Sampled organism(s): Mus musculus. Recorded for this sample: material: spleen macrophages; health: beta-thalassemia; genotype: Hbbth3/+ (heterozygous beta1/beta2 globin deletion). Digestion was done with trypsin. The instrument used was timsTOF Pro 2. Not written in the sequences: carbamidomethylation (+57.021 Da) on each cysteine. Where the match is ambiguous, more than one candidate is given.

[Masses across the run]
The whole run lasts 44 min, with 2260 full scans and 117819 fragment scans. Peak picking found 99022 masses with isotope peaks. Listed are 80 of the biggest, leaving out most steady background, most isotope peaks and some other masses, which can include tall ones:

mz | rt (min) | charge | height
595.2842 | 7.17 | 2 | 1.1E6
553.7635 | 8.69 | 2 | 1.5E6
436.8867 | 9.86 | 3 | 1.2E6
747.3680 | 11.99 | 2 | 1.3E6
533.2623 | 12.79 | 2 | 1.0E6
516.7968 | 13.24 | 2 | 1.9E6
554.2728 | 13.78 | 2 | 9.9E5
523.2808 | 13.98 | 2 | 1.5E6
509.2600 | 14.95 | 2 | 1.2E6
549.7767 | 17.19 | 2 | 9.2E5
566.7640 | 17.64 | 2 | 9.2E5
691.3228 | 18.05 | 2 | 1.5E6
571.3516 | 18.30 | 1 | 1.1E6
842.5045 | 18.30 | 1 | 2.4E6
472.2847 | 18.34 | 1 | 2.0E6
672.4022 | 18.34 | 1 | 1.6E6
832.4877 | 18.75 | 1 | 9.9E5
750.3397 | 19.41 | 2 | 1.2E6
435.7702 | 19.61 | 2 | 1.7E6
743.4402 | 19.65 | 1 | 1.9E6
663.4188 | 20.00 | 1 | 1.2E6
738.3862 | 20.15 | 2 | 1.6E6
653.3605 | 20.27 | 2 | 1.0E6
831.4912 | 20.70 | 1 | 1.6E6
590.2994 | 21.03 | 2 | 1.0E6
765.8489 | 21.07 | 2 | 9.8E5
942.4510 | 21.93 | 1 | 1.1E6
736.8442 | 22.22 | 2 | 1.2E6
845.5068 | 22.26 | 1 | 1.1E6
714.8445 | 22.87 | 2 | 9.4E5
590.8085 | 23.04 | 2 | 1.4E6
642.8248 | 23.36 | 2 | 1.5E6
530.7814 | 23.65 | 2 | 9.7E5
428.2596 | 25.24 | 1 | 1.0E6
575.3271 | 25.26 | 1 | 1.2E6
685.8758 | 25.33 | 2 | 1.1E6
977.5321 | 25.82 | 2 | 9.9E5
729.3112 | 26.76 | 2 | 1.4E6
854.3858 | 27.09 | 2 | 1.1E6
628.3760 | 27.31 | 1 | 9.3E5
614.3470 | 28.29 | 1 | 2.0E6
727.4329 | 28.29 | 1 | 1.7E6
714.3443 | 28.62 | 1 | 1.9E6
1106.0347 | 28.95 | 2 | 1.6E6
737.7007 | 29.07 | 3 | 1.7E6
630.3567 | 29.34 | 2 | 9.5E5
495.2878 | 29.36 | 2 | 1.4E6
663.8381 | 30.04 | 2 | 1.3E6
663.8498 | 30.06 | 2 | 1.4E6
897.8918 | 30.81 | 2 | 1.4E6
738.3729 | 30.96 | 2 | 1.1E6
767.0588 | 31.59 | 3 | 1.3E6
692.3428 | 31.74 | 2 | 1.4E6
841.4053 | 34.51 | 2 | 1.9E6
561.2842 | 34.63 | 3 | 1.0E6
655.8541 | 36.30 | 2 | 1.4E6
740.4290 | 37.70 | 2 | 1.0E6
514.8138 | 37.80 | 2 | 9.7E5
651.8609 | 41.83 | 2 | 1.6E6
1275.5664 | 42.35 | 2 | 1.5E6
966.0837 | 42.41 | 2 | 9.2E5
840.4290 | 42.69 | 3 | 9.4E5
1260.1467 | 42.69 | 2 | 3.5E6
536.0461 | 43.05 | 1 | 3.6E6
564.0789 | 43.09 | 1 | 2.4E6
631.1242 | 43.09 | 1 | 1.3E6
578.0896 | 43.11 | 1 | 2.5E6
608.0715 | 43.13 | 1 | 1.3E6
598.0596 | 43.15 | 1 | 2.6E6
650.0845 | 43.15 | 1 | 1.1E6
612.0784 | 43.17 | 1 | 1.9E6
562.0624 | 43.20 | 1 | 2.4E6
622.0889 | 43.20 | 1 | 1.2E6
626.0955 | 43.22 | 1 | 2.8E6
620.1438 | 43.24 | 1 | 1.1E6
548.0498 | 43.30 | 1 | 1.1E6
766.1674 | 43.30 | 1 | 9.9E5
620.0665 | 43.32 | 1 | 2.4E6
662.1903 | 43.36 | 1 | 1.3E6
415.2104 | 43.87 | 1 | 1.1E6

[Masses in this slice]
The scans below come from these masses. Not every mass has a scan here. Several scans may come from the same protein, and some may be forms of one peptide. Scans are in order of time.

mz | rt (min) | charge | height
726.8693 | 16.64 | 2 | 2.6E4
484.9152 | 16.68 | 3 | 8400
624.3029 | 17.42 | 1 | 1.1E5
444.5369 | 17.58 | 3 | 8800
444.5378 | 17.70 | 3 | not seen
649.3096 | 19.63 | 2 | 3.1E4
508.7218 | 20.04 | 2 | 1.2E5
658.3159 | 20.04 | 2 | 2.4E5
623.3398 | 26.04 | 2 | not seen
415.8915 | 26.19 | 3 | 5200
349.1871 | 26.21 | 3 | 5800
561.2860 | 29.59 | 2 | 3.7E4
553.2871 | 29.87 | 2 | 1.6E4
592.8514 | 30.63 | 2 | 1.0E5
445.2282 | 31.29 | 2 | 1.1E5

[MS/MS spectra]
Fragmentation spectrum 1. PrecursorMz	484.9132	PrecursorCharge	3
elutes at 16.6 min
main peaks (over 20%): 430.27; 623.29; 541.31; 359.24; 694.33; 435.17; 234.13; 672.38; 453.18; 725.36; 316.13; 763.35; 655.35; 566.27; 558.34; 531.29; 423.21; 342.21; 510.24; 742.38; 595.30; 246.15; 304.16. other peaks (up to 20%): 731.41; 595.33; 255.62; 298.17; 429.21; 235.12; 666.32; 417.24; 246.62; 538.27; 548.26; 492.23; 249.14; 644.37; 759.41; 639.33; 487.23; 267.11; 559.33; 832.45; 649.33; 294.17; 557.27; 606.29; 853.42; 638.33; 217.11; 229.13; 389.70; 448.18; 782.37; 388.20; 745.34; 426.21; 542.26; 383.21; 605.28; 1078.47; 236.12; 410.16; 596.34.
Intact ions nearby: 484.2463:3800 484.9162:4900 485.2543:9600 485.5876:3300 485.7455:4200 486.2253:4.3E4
Call: HPW(diox)LGASNQALAR (probable)
Assignments: b2-H2O at 217.11; y2-NH3 at 229.13; b2 at 235.12; y2 at 246.15; internal-PW(diox) at 316.13; y3-NH3 at 342.21; y3 at 359.24; internal-PW(diox)L at 429.21; y4 at 430.27; b3-H2O at 435.17; b3 at 453.18; a4 at 538.27; y5-NH3 at 541.31; b4-H2O at 548.26; internal-PW(diox)LGA at 557.27; y5 at 558.34; b4 at 566.27; b11-H2O^2 at 595.30; b5-H2O at 605.28; b5 at 623.29; y12-H2O^2 at 649.33; y6-NH3 at 655.35; y6 at 672.38; b6 at 694.33; y7-NH3 at 742.38; y7 at 759.41; b7-H2O at 763.35

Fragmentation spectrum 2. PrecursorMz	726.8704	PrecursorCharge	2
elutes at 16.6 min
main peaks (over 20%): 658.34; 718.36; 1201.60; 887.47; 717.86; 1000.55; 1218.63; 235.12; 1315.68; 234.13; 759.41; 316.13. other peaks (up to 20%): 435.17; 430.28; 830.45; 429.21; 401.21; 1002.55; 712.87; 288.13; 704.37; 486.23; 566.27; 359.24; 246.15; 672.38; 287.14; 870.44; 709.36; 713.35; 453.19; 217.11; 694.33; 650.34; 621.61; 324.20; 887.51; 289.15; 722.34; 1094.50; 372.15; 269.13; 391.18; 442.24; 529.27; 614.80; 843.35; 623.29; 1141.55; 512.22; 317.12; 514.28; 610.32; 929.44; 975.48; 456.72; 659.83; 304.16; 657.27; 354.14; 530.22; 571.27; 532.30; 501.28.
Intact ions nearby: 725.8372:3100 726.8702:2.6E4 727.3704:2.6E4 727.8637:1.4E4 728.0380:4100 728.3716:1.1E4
The same neutral mass as scan 1, at another charge and at about the same time. Recurring here: scan 1's b4, b5, b6, y2, y3, y4, y6 and y7.
Call: HPW(diox)LGASNQALAR (probable)
Assignments: b2-H2O at 217.11; b2 at 235.12; y2 at 246.15; internal-PW(diox) at 316.13; y3 at 359.24; b7^2 at 391.18; y4 at 430.28; b3-H2O at 435.17; b3 at 453.19; internal-PW(diox)LG at 486.23; b4 at 566.27; b5 at 623.29; y12^2 at 658.34; y6 at 672.38; b6 at 694.33; precursor-H2O^2 at 717.86; precursor-NH3^2 at 718.36; y7 at 759.41; y8 at 830.45; y9-NH3 at 870.44; y9 at 887.47; y10 at 1000.55; b10 at 1094.50; y11-NH3 at 1201.60; y11 at 1218.63; y12 at 1315.68

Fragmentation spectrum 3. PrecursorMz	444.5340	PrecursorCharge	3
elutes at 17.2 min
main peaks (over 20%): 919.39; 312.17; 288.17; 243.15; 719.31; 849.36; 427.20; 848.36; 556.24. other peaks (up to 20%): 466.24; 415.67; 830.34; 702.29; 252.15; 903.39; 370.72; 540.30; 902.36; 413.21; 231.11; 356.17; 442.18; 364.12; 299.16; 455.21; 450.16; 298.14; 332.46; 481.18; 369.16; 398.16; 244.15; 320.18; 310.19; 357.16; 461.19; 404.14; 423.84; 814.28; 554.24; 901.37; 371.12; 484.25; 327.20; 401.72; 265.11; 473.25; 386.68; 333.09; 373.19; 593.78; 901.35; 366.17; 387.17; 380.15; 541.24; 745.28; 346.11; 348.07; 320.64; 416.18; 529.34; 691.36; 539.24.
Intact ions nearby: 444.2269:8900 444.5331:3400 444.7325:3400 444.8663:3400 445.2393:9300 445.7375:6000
Call: W(ox)LPAEYEDHR (possible); else WLP(ox)AEYEDHR (unlikely)
Same sequence; the site is what is uncertain.
Assignments, assuming the first: a2 at 288.17; internal-PAE at 298.14; y2 at 312.17; b3 at 413.21; y6-H2O^2 at 415.67; y3 at 427.20; b4-H2O at 466.24; b4 at 484.25; y4 at 556.24; y5-NH3 at 702.29; y5 at 719.31; y6-H2O at 830.34; y6 at 848.36; y7-H2O at 901.37; y7-NH3 at 902.36; y7 at 919.39

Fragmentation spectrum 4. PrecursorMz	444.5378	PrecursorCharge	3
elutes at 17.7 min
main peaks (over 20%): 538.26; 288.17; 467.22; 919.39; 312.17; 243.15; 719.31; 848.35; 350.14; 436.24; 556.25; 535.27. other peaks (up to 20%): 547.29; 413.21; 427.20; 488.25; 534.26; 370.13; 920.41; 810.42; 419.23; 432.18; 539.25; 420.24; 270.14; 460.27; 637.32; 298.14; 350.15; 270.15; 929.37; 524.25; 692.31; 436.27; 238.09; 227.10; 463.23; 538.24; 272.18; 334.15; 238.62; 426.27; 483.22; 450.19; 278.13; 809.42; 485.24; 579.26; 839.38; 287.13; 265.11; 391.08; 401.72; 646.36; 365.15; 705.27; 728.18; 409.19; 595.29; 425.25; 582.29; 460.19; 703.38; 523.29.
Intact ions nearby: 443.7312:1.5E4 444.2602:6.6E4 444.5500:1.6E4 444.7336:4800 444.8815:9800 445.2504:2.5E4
Call: W(ox)LPAEYEDHR (possible); else WLP(ox)AEYEDHR (unlikely)
Same sequence; the site is what is uncertain.
Assignments, assuming the first: a2 at 288.17; y2 at 312.17; y3-H2O at 409.19; b3 at 413.21; y3 at 427.20; y4-H2O at 538.24; y4 at 556.25; internal-PAEYED at 705.27; y5 at 719.31; y6 at 848.35; y7 at 919.39

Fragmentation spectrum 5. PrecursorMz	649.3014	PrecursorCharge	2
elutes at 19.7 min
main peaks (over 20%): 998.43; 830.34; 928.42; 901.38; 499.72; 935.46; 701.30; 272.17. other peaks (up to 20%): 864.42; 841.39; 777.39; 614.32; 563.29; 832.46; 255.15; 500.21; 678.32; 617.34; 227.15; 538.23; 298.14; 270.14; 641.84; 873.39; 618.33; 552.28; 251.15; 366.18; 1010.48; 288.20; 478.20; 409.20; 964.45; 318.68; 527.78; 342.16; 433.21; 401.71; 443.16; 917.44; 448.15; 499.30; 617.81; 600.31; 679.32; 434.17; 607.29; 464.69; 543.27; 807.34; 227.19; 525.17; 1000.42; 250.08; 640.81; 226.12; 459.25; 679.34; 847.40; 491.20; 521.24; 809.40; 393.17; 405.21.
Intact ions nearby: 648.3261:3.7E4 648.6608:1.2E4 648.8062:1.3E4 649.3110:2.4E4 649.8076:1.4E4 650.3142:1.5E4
Call: WLPAEYED(-h2o)HR (likely)
Assignments: a2 at 272.17; internal-PAE at 298.14; y3 at 409.20; y8-NH3^2 at 491.20; y8^2 at 499.72; y4 at 538.23; y5 at 701.30; y6 at 830.34; y7 at 901.38; y8 at 998.43

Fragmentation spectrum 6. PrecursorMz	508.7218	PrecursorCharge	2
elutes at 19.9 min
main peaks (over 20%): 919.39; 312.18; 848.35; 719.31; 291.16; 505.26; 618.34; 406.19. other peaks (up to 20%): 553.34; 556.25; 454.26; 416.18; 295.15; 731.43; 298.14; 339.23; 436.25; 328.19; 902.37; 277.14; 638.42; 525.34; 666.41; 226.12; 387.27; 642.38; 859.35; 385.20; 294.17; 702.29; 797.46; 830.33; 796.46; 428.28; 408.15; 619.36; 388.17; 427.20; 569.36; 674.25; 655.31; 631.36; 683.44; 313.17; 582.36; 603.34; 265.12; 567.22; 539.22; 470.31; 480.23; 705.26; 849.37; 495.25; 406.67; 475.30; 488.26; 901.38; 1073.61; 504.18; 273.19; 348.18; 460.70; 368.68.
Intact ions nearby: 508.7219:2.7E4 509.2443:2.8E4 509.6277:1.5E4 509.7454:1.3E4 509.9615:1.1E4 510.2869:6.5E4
Call: PAEYEDHR (confident)
Assignments: y2-H2O at 294.17; y2-NH3 at 295.15; b3 at 298.14; y2 at 312.18; y3 at 427.20; y4-NH3 at 539.22; y4 at 556.25; y5-NH3 at 702.29; b6 at 705.26; y5 at 719.31; y6-H2O at 830.33; y6 at 848.35; y7-H2O at 901.38; y7-NH3 at 902.37; y7 at 919.39

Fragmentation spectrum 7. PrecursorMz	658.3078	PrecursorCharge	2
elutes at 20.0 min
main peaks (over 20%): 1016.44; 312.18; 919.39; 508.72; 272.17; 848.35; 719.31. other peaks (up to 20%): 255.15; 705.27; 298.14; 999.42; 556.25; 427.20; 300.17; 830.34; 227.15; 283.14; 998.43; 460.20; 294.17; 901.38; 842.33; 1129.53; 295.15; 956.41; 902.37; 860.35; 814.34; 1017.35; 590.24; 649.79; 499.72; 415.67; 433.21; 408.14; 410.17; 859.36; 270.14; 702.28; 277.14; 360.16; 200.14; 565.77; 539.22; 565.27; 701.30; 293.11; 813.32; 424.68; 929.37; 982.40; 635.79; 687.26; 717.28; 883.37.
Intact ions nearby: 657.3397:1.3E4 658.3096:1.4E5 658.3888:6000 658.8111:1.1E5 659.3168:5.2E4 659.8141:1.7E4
Against scan 6, this peptide measures about 299.17 Da heavier. The two peak together, so the shorter may have broken off the longer in the ion source. The peaks in common include that scan's y2, y3, y4, y5, y6 and y7.
Call: WLPAEYEDHR (confident)
Assignments: a2 at 272.17; internal-EY at 293.11; y2-H2O at 294.17; y2-NH3 at 295.15; internal-PAE at 298.14; b2 at 300.17; y2 at 312.18; y5^2 at 360.16; internal-YED at 408.14; y3-NH3 at 410.17; y6-H2O^2 at 415.67; y6^2 at 424.68; y3 at 427.20; y7^2 at 460.20; y8-H2O^2 at 499.72; y8^2 at 508.72; y4-NH3 at 539.22; y4 at 556.25; y9^2 at 565.27; y9^2 M+1 at 565.77; internal-PAEYE at 590.24; precursor-NH3^2 at 649.79; y5-H2O at 701.30; y5-NH3 at 702.28; internal-PAEYED at 705.27; y5 at 719.31; y6-H2O at 830.34; y6 at 848.35; y7-H2O at 901.38; y7-NH3 at 902.37; y7 at 919.39; y8-H2O at 998.43; y8-NH3 at 999.42; y8 at 1016.44; y9 at 1129.53

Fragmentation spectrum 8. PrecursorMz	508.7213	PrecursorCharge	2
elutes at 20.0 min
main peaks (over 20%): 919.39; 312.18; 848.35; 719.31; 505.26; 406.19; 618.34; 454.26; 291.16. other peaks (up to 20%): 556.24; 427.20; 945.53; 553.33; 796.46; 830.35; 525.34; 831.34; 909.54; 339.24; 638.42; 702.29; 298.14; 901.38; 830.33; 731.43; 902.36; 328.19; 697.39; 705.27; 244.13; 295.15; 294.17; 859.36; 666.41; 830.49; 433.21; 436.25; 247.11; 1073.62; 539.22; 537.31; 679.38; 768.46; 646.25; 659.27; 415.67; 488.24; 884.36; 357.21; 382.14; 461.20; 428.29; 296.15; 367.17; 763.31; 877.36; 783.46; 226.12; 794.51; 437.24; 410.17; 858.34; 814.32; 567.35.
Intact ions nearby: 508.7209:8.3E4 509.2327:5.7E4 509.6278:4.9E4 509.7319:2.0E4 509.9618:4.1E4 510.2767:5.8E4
The same precursor as scan 6 and at about the same time. Recurring here: scan 6's b3, b6, y2, y3, y4, y5, y6 and y7.
Call: PAEYEDHR (confident)
Assignments: y2-H2O at 294.17; b3 at 298.14; y2 at 312.18; y3-NH3 at 410.17; y6-H2O^2 at 415.67; y3 at 427.20; a4 at 433.21; b4 at 461.20; y4-NH3 at 539.22; y4 at 556.24; y5-NH3 at 702.29; b6 at 705.27; y5 at 719.31; y6-H2O at 830.35; y6-NH3 at 831.34; y6 at 848.35; y7-H2O at 901.38; y7-NH3 at 902.36; y7 at 919.39

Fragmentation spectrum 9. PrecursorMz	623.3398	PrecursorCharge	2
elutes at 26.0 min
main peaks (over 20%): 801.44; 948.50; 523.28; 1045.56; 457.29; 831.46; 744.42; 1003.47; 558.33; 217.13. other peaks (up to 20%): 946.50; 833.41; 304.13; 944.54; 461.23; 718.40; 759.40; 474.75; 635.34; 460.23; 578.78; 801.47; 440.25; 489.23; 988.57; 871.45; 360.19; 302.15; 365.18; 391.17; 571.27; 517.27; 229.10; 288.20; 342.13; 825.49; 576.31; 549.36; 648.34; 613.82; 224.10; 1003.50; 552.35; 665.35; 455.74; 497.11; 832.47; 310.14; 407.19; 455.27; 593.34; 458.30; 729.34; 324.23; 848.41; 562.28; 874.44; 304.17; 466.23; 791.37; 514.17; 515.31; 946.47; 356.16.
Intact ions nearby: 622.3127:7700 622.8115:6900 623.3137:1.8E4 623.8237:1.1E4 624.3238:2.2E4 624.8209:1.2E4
Call: SLPFGWTPGKR (confident)
Assignments: internal-PFG at 302.15; y4-NH3 at 440.25; y4 at 457.29; y8^2 at 474.75; y9^2 at 523.28; y5 at 558.33; y6 at 744.42; y7 at 801.44; y8 at 948.50; y9 at 1045.56

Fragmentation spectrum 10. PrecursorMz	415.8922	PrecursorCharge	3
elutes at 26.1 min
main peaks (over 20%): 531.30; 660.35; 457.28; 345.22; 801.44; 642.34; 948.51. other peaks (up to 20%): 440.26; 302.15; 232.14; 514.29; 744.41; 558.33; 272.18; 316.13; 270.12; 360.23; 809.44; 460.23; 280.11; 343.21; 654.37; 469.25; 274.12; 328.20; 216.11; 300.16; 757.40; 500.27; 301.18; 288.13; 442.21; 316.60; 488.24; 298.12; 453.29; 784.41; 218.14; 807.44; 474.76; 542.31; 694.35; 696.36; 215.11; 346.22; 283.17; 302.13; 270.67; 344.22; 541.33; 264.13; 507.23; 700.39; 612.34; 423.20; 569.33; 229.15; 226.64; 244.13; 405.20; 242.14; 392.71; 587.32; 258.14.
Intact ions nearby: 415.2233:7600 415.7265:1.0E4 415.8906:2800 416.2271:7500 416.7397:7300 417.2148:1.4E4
The same neutral mass as scan 9, at another charge and at about the same time. The peaks in common include that scan's y4, y5, y6, y7, y8 and y8^2.
Call: SLPFGWTPGKR (confident)
Assignments: y4^2 at 229.15; y5-H2O^2 at 270.67; internal-PGK at 283.17; internal-PFG at 302.15; y3-NH3 at 343.21; y3 at 360.23; y7-NH3^2 at 392.71; y4-NH3 at 440.26; y4 at 457.28; y8^2 at 474.76; y9-H2O^2 at 514.29; y5 at 558.33; y6 at 744.41; y7-NH3 at 784.41; y7 at 801.44; y8 at 948.51

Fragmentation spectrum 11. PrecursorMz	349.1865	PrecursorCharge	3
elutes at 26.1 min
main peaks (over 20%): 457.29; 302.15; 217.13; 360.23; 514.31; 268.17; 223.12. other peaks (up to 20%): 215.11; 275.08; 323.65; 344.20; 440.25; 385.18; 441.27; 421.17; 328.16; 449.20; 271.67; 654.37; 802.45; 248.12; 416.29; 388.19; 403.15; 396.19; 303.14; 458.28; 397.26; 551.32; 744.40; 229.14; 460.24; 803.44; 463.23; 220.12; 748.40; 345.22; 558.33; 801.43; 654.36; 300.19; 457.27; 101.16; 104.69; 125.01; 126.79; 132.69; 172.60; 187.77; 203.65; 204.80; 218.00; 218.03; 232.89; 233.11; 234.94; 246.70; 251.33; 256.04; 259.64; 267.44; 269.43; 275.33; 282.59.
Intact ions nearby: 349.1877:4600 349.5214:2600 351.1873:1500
Relative to scan 10, this peptide measures about 200.12 Da lighter. The two peak together, so the shorter may have broken off the longer in the ion source. Shared peaks include that scan's y3, y4, y4^2, y5, y6 and y7.
Call: PFGWTPGKR (confident)
Assignments: a2 at 217.13; y4^2 at 229.14; b3 at 302.15; y3 at 360.23; y4-NH3 at 440.25; y4 at 457.29; y5 at 558.33; y6 at 744.40; y7 at 801.43

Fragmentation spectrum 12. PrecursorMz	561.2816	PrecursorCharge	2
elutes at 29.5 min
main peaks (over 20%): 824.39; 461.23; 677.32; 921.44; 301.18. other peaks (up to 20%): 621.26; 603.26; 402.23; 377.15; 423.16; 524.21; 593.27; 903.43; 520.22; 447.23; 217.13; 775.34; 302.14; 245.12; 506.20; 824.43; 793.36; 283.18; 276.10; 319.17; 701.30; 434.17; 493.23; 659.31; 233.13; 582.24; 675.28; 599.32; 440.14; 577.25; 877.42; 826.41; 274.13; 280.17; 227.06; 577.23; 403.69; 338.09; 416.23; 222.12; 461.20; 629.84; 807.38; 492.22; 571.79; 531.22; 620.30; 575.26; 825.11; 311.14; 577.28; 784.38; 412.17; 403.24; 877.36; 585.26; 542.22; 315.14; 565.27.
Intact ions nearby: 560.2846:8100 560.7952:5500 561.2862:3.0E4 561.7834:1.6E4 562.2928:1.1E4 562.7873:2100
Against scan 10, this peptide measures about 124.11 Da lighter. Shifted by that mass: scan 10's y6 to 620.30 (y5 here), y7 to 677.32 (y6 here), y8 to 824.39 (y7 here).
Call: SLPFGW(diox)TPGK (probable)
Assignments: internal-PF at 245.12; internal-GW(diox) at 276.10; b3-H2O at 280.17; y3-H2O at 283.18; y3 at 301.18; y5-NH3^2 at 302.14; internal-GW(diox)T at 377.15; y4 at 402.23; y7-H2O^2 at 403.69; internal-FGW(diox) at 423.16; y8^2 at 461.23; internal-PFGW(diox) at 520.22; internal-FGW(diox)T at 524.21; y5 at 620.30; internal-PFGW(diox)T at 621.26; y6-H2O at 659.31; y6 at 677.32; y7 at 824.39; y8-H2O at 903.43; y8 at 921.44

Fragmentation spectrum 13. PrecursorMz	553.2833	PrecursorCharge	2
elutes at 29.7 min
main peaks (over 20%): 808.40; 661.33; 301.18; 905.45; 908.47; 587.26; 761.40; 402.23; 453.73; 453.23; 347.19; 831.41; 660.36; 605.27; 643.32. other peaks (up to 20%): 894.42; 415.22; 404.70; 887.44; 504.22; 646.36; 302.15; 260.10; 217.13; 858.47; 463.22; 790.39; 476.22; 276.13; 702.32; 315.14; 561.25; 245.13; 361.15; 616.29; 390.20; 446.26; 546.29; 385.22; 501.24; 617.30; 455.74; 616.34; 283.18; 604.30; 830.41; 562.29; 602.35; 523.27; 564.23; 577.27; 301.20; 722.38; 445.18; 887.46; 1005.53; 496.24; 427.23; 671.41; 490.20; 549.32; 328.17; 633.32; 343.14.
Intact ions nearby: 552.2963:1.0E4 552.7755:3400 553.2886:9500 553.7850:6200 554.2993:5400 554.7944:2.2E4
Compared with scan 12, this peptide measures about 16.00 Da lighter. The peaks in common include scan 12's y3 and y4. Shifted by that mass, divided by the ion's charge: scan 12's y5 to 604.30, y6 to 661.33, y7 to 808.40, y8 to 905.45, y8^2 to 453.23.
Call: SLPFGW(ox)TPGK (probable)
Assignments: internal-PF-CO at 217.13; internal-PF at 245.13; y3 at 301.18; internal-PFG at 302.15; internal-GW(ox)T-H2O at 343.14; internal-GW(ox)T at 361.15; y4 at 402.23; y7^2 at 404.70; b4-H2O at 427.23; y8^2 at 453.23; y8^2 M+1 at 453.73; internal-PFGW(ox) at 504.22; y5 at 604.30; internal-PFGW(ox)T at 605.27; y6-H2O at 643.32; y6 at 661.33; internal-PFGW(ox)TP at 702.32; y7-H2O at 790.39; y7 at 808.40; y8-H2O at 887.44; y8 at 905.45

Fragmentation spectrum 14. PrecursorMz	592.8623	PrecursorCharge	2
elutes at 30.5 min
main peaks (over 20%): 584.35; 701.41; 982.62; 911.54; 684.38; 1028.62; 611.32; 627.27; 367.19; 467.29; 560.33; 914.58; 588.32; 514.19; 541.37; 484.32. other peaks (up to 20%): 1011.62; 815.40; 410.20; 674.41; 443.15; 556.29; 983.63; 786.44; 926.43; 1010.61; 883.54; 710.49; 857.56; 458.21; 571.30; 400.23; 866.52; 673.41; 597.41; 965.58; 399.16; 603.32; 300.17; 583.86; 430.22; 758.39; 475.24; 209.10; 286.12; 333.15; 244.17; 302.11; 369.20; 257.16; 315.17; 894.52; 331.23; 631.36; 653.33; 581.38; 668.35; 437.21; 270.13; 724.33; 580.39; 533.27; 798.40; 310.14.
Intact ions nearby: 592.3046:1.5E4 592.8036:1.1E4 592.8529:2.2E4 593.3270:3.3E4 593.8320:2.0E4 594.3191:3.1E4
Call: RNGFLLPLVR (confident)
Assignments: y2-NH3 at 257.16; a3 at 300.17; b4-NH3 at 458.21; y4-NH3 at 467.29; b4 at 475.24; y4 at 484.32; a5 at 560.33; b5-NH3 at 571.30; precursor-H2O^2 at 583.86; precursor-NH3^2 at 584.35; b5 at 588.32; y5 at 597.41; a6 at 673.41; b6-NH3 at 684.38; b6 at 701.41; y6 at 710.49; y7 at 857.56; a8 at 883.54; b8-NH3 at 894.52; b8 at 911.54; y8 at 914.58; a9 at 982.62; b9 at 1010.61; y9 at 1028.62

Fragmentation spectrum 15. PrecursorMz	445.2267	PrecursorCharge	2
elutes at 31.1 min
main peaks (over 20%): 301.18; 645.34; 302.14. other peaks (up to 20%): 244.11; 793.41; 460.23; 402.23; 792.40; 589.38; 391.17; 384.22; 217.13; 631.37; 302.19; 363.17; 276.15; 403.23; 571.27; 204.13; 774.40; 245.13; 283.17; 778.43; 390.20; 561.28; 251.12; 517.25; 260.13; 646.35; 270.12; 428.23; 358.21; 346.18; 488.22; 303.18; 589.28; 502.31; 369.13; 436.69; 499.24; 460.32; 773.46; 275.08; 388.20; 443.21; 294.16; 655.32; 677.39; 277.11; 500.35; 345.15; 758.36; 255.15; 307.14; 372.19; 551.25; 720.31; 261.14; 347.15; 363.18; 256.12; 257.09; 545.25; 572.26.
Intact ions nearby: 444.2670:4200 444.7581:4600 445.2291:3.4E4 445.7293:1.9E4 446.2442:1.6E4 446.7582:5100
Relative to scan 11, this peptide measures about 156.10 Da lighter. Shared peaks include that scan's b3. Shifted by that mass: that scan's y3 to 204.13 (y2 here), y4 to 301.18 (y3 here), y5 to 402.23 (y4 here), y7 to 645.34 (y6 here).
Call: PFGWTPGK (confident)
Assignments: y2 at 204.13; a2 at 217.13; b2 at 245.13; y3 at 301.18; b3 at 302.14; internal-GWT at 345.15; y4-H2O at 384.22; internal-FGW at 391.17; y4 at 402.23; a4 at 460.23; b4 at 488.22; a5 at 561.28; b5-H2O at 571.27; b5 at 589.28; y6 at 645.34; y7-H2O at 774.40; y7 at 792.40

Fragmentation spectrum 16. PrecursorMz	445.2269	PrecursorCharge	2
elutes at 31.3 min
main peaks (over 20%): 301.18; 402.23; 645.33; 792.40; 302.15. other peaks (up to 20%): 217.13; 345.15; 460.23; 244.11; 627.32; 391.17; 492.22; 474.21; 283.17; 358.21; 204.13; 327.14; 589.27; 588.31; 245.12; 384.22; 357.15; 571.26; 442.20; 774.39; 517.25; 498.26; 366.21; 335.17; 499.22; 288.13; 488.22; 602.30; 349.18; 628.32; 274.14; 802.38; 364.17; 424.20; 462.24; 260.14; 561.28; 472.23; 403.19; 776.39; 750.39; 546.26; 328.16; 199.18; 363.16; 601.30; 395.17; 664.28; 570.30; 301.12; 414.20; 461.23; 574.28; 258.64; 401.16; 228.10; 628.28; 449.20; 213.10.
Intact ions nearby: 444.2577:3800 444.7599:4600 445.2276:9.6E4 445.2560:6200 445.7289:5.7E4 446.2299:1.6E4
Same precursor as scan 15 and at about the same time. Recurring here: scan 15's b3, b4, b5, y2, y3, y4, y6 and y7.
Call: PFGWTPGK (confident)
Assignments: y2 at 204.13; a2 at 217.13; internal-GW at 244.11; b2 at 245.12; internal-WT-CO at 260.14; y3-H2O at 283.17; internal-WT at 288.13; y3 at 301.18; b3 at 302.15; internal-GWT-H2O at 327.14; internal-GWT at 345.15; y4-H2O at 384.22; internal-FGW at 391.17; y4 at 402.23; internal-GWTP at 442.20; a4 at 460.23; b4 at 488.22; a5 at 561.28; y5-H2O at 570.30; b5-H2O at 571.26; y5 at 588.31; b5 at 589.27; y6-H2O at 627.32; y6 at 645.33; y7-H2O at 774.39; y7 at 792.40

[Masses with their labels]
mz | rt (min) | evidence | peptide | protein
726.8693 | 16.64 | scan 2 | HPW(diox)LGASNQALAR | Epx
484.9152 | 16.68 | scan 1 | HPW(diox)LGASNQALAR | Epx
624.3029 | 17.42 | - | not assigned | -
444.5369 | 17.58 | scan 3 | W(ox)LPAEYEDHR (uncertain) | Epx, if the peptide is right
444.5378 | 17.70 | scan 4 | W(ox)LPAEYEDHR (uncertain) | Epx, if the peptide is right
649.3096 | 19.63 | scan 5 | WLPAEYED(-h2o)HR (uncertain) | Epx, if the peptide is right
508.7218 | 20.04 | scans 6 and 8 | PAEYEDHR | Epx
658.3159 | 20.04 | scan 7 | WLPAEYEDHR | Epx
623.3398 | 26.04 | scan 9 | SLPFGWTPGKR | Epx
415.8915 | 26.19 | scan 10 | SLPFGWTPGKR | Epx
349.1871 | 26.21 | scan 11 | PFGWTPGKR | Epx
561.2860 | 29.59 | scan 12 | SLPFGW(diox)TPGK | Epx
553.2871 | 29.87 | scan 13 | SLPFGW(ox)TPGK | Epx
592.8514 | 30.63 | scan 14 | RNGFLLPLVR | Epx
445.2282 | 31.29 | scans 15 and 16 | PFGWTPGK | Epx

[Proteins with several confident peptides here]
- Scans 1, 2, 6, 7, 8, 9, 10, 11, 12, 13, 14, 15 and 16: 8 peptides of Eosinophil peroxidase (Epx, P49290). These scans cover residues 158-201 of its 716 residues. Scans 3, 4 and 5 may belong here too.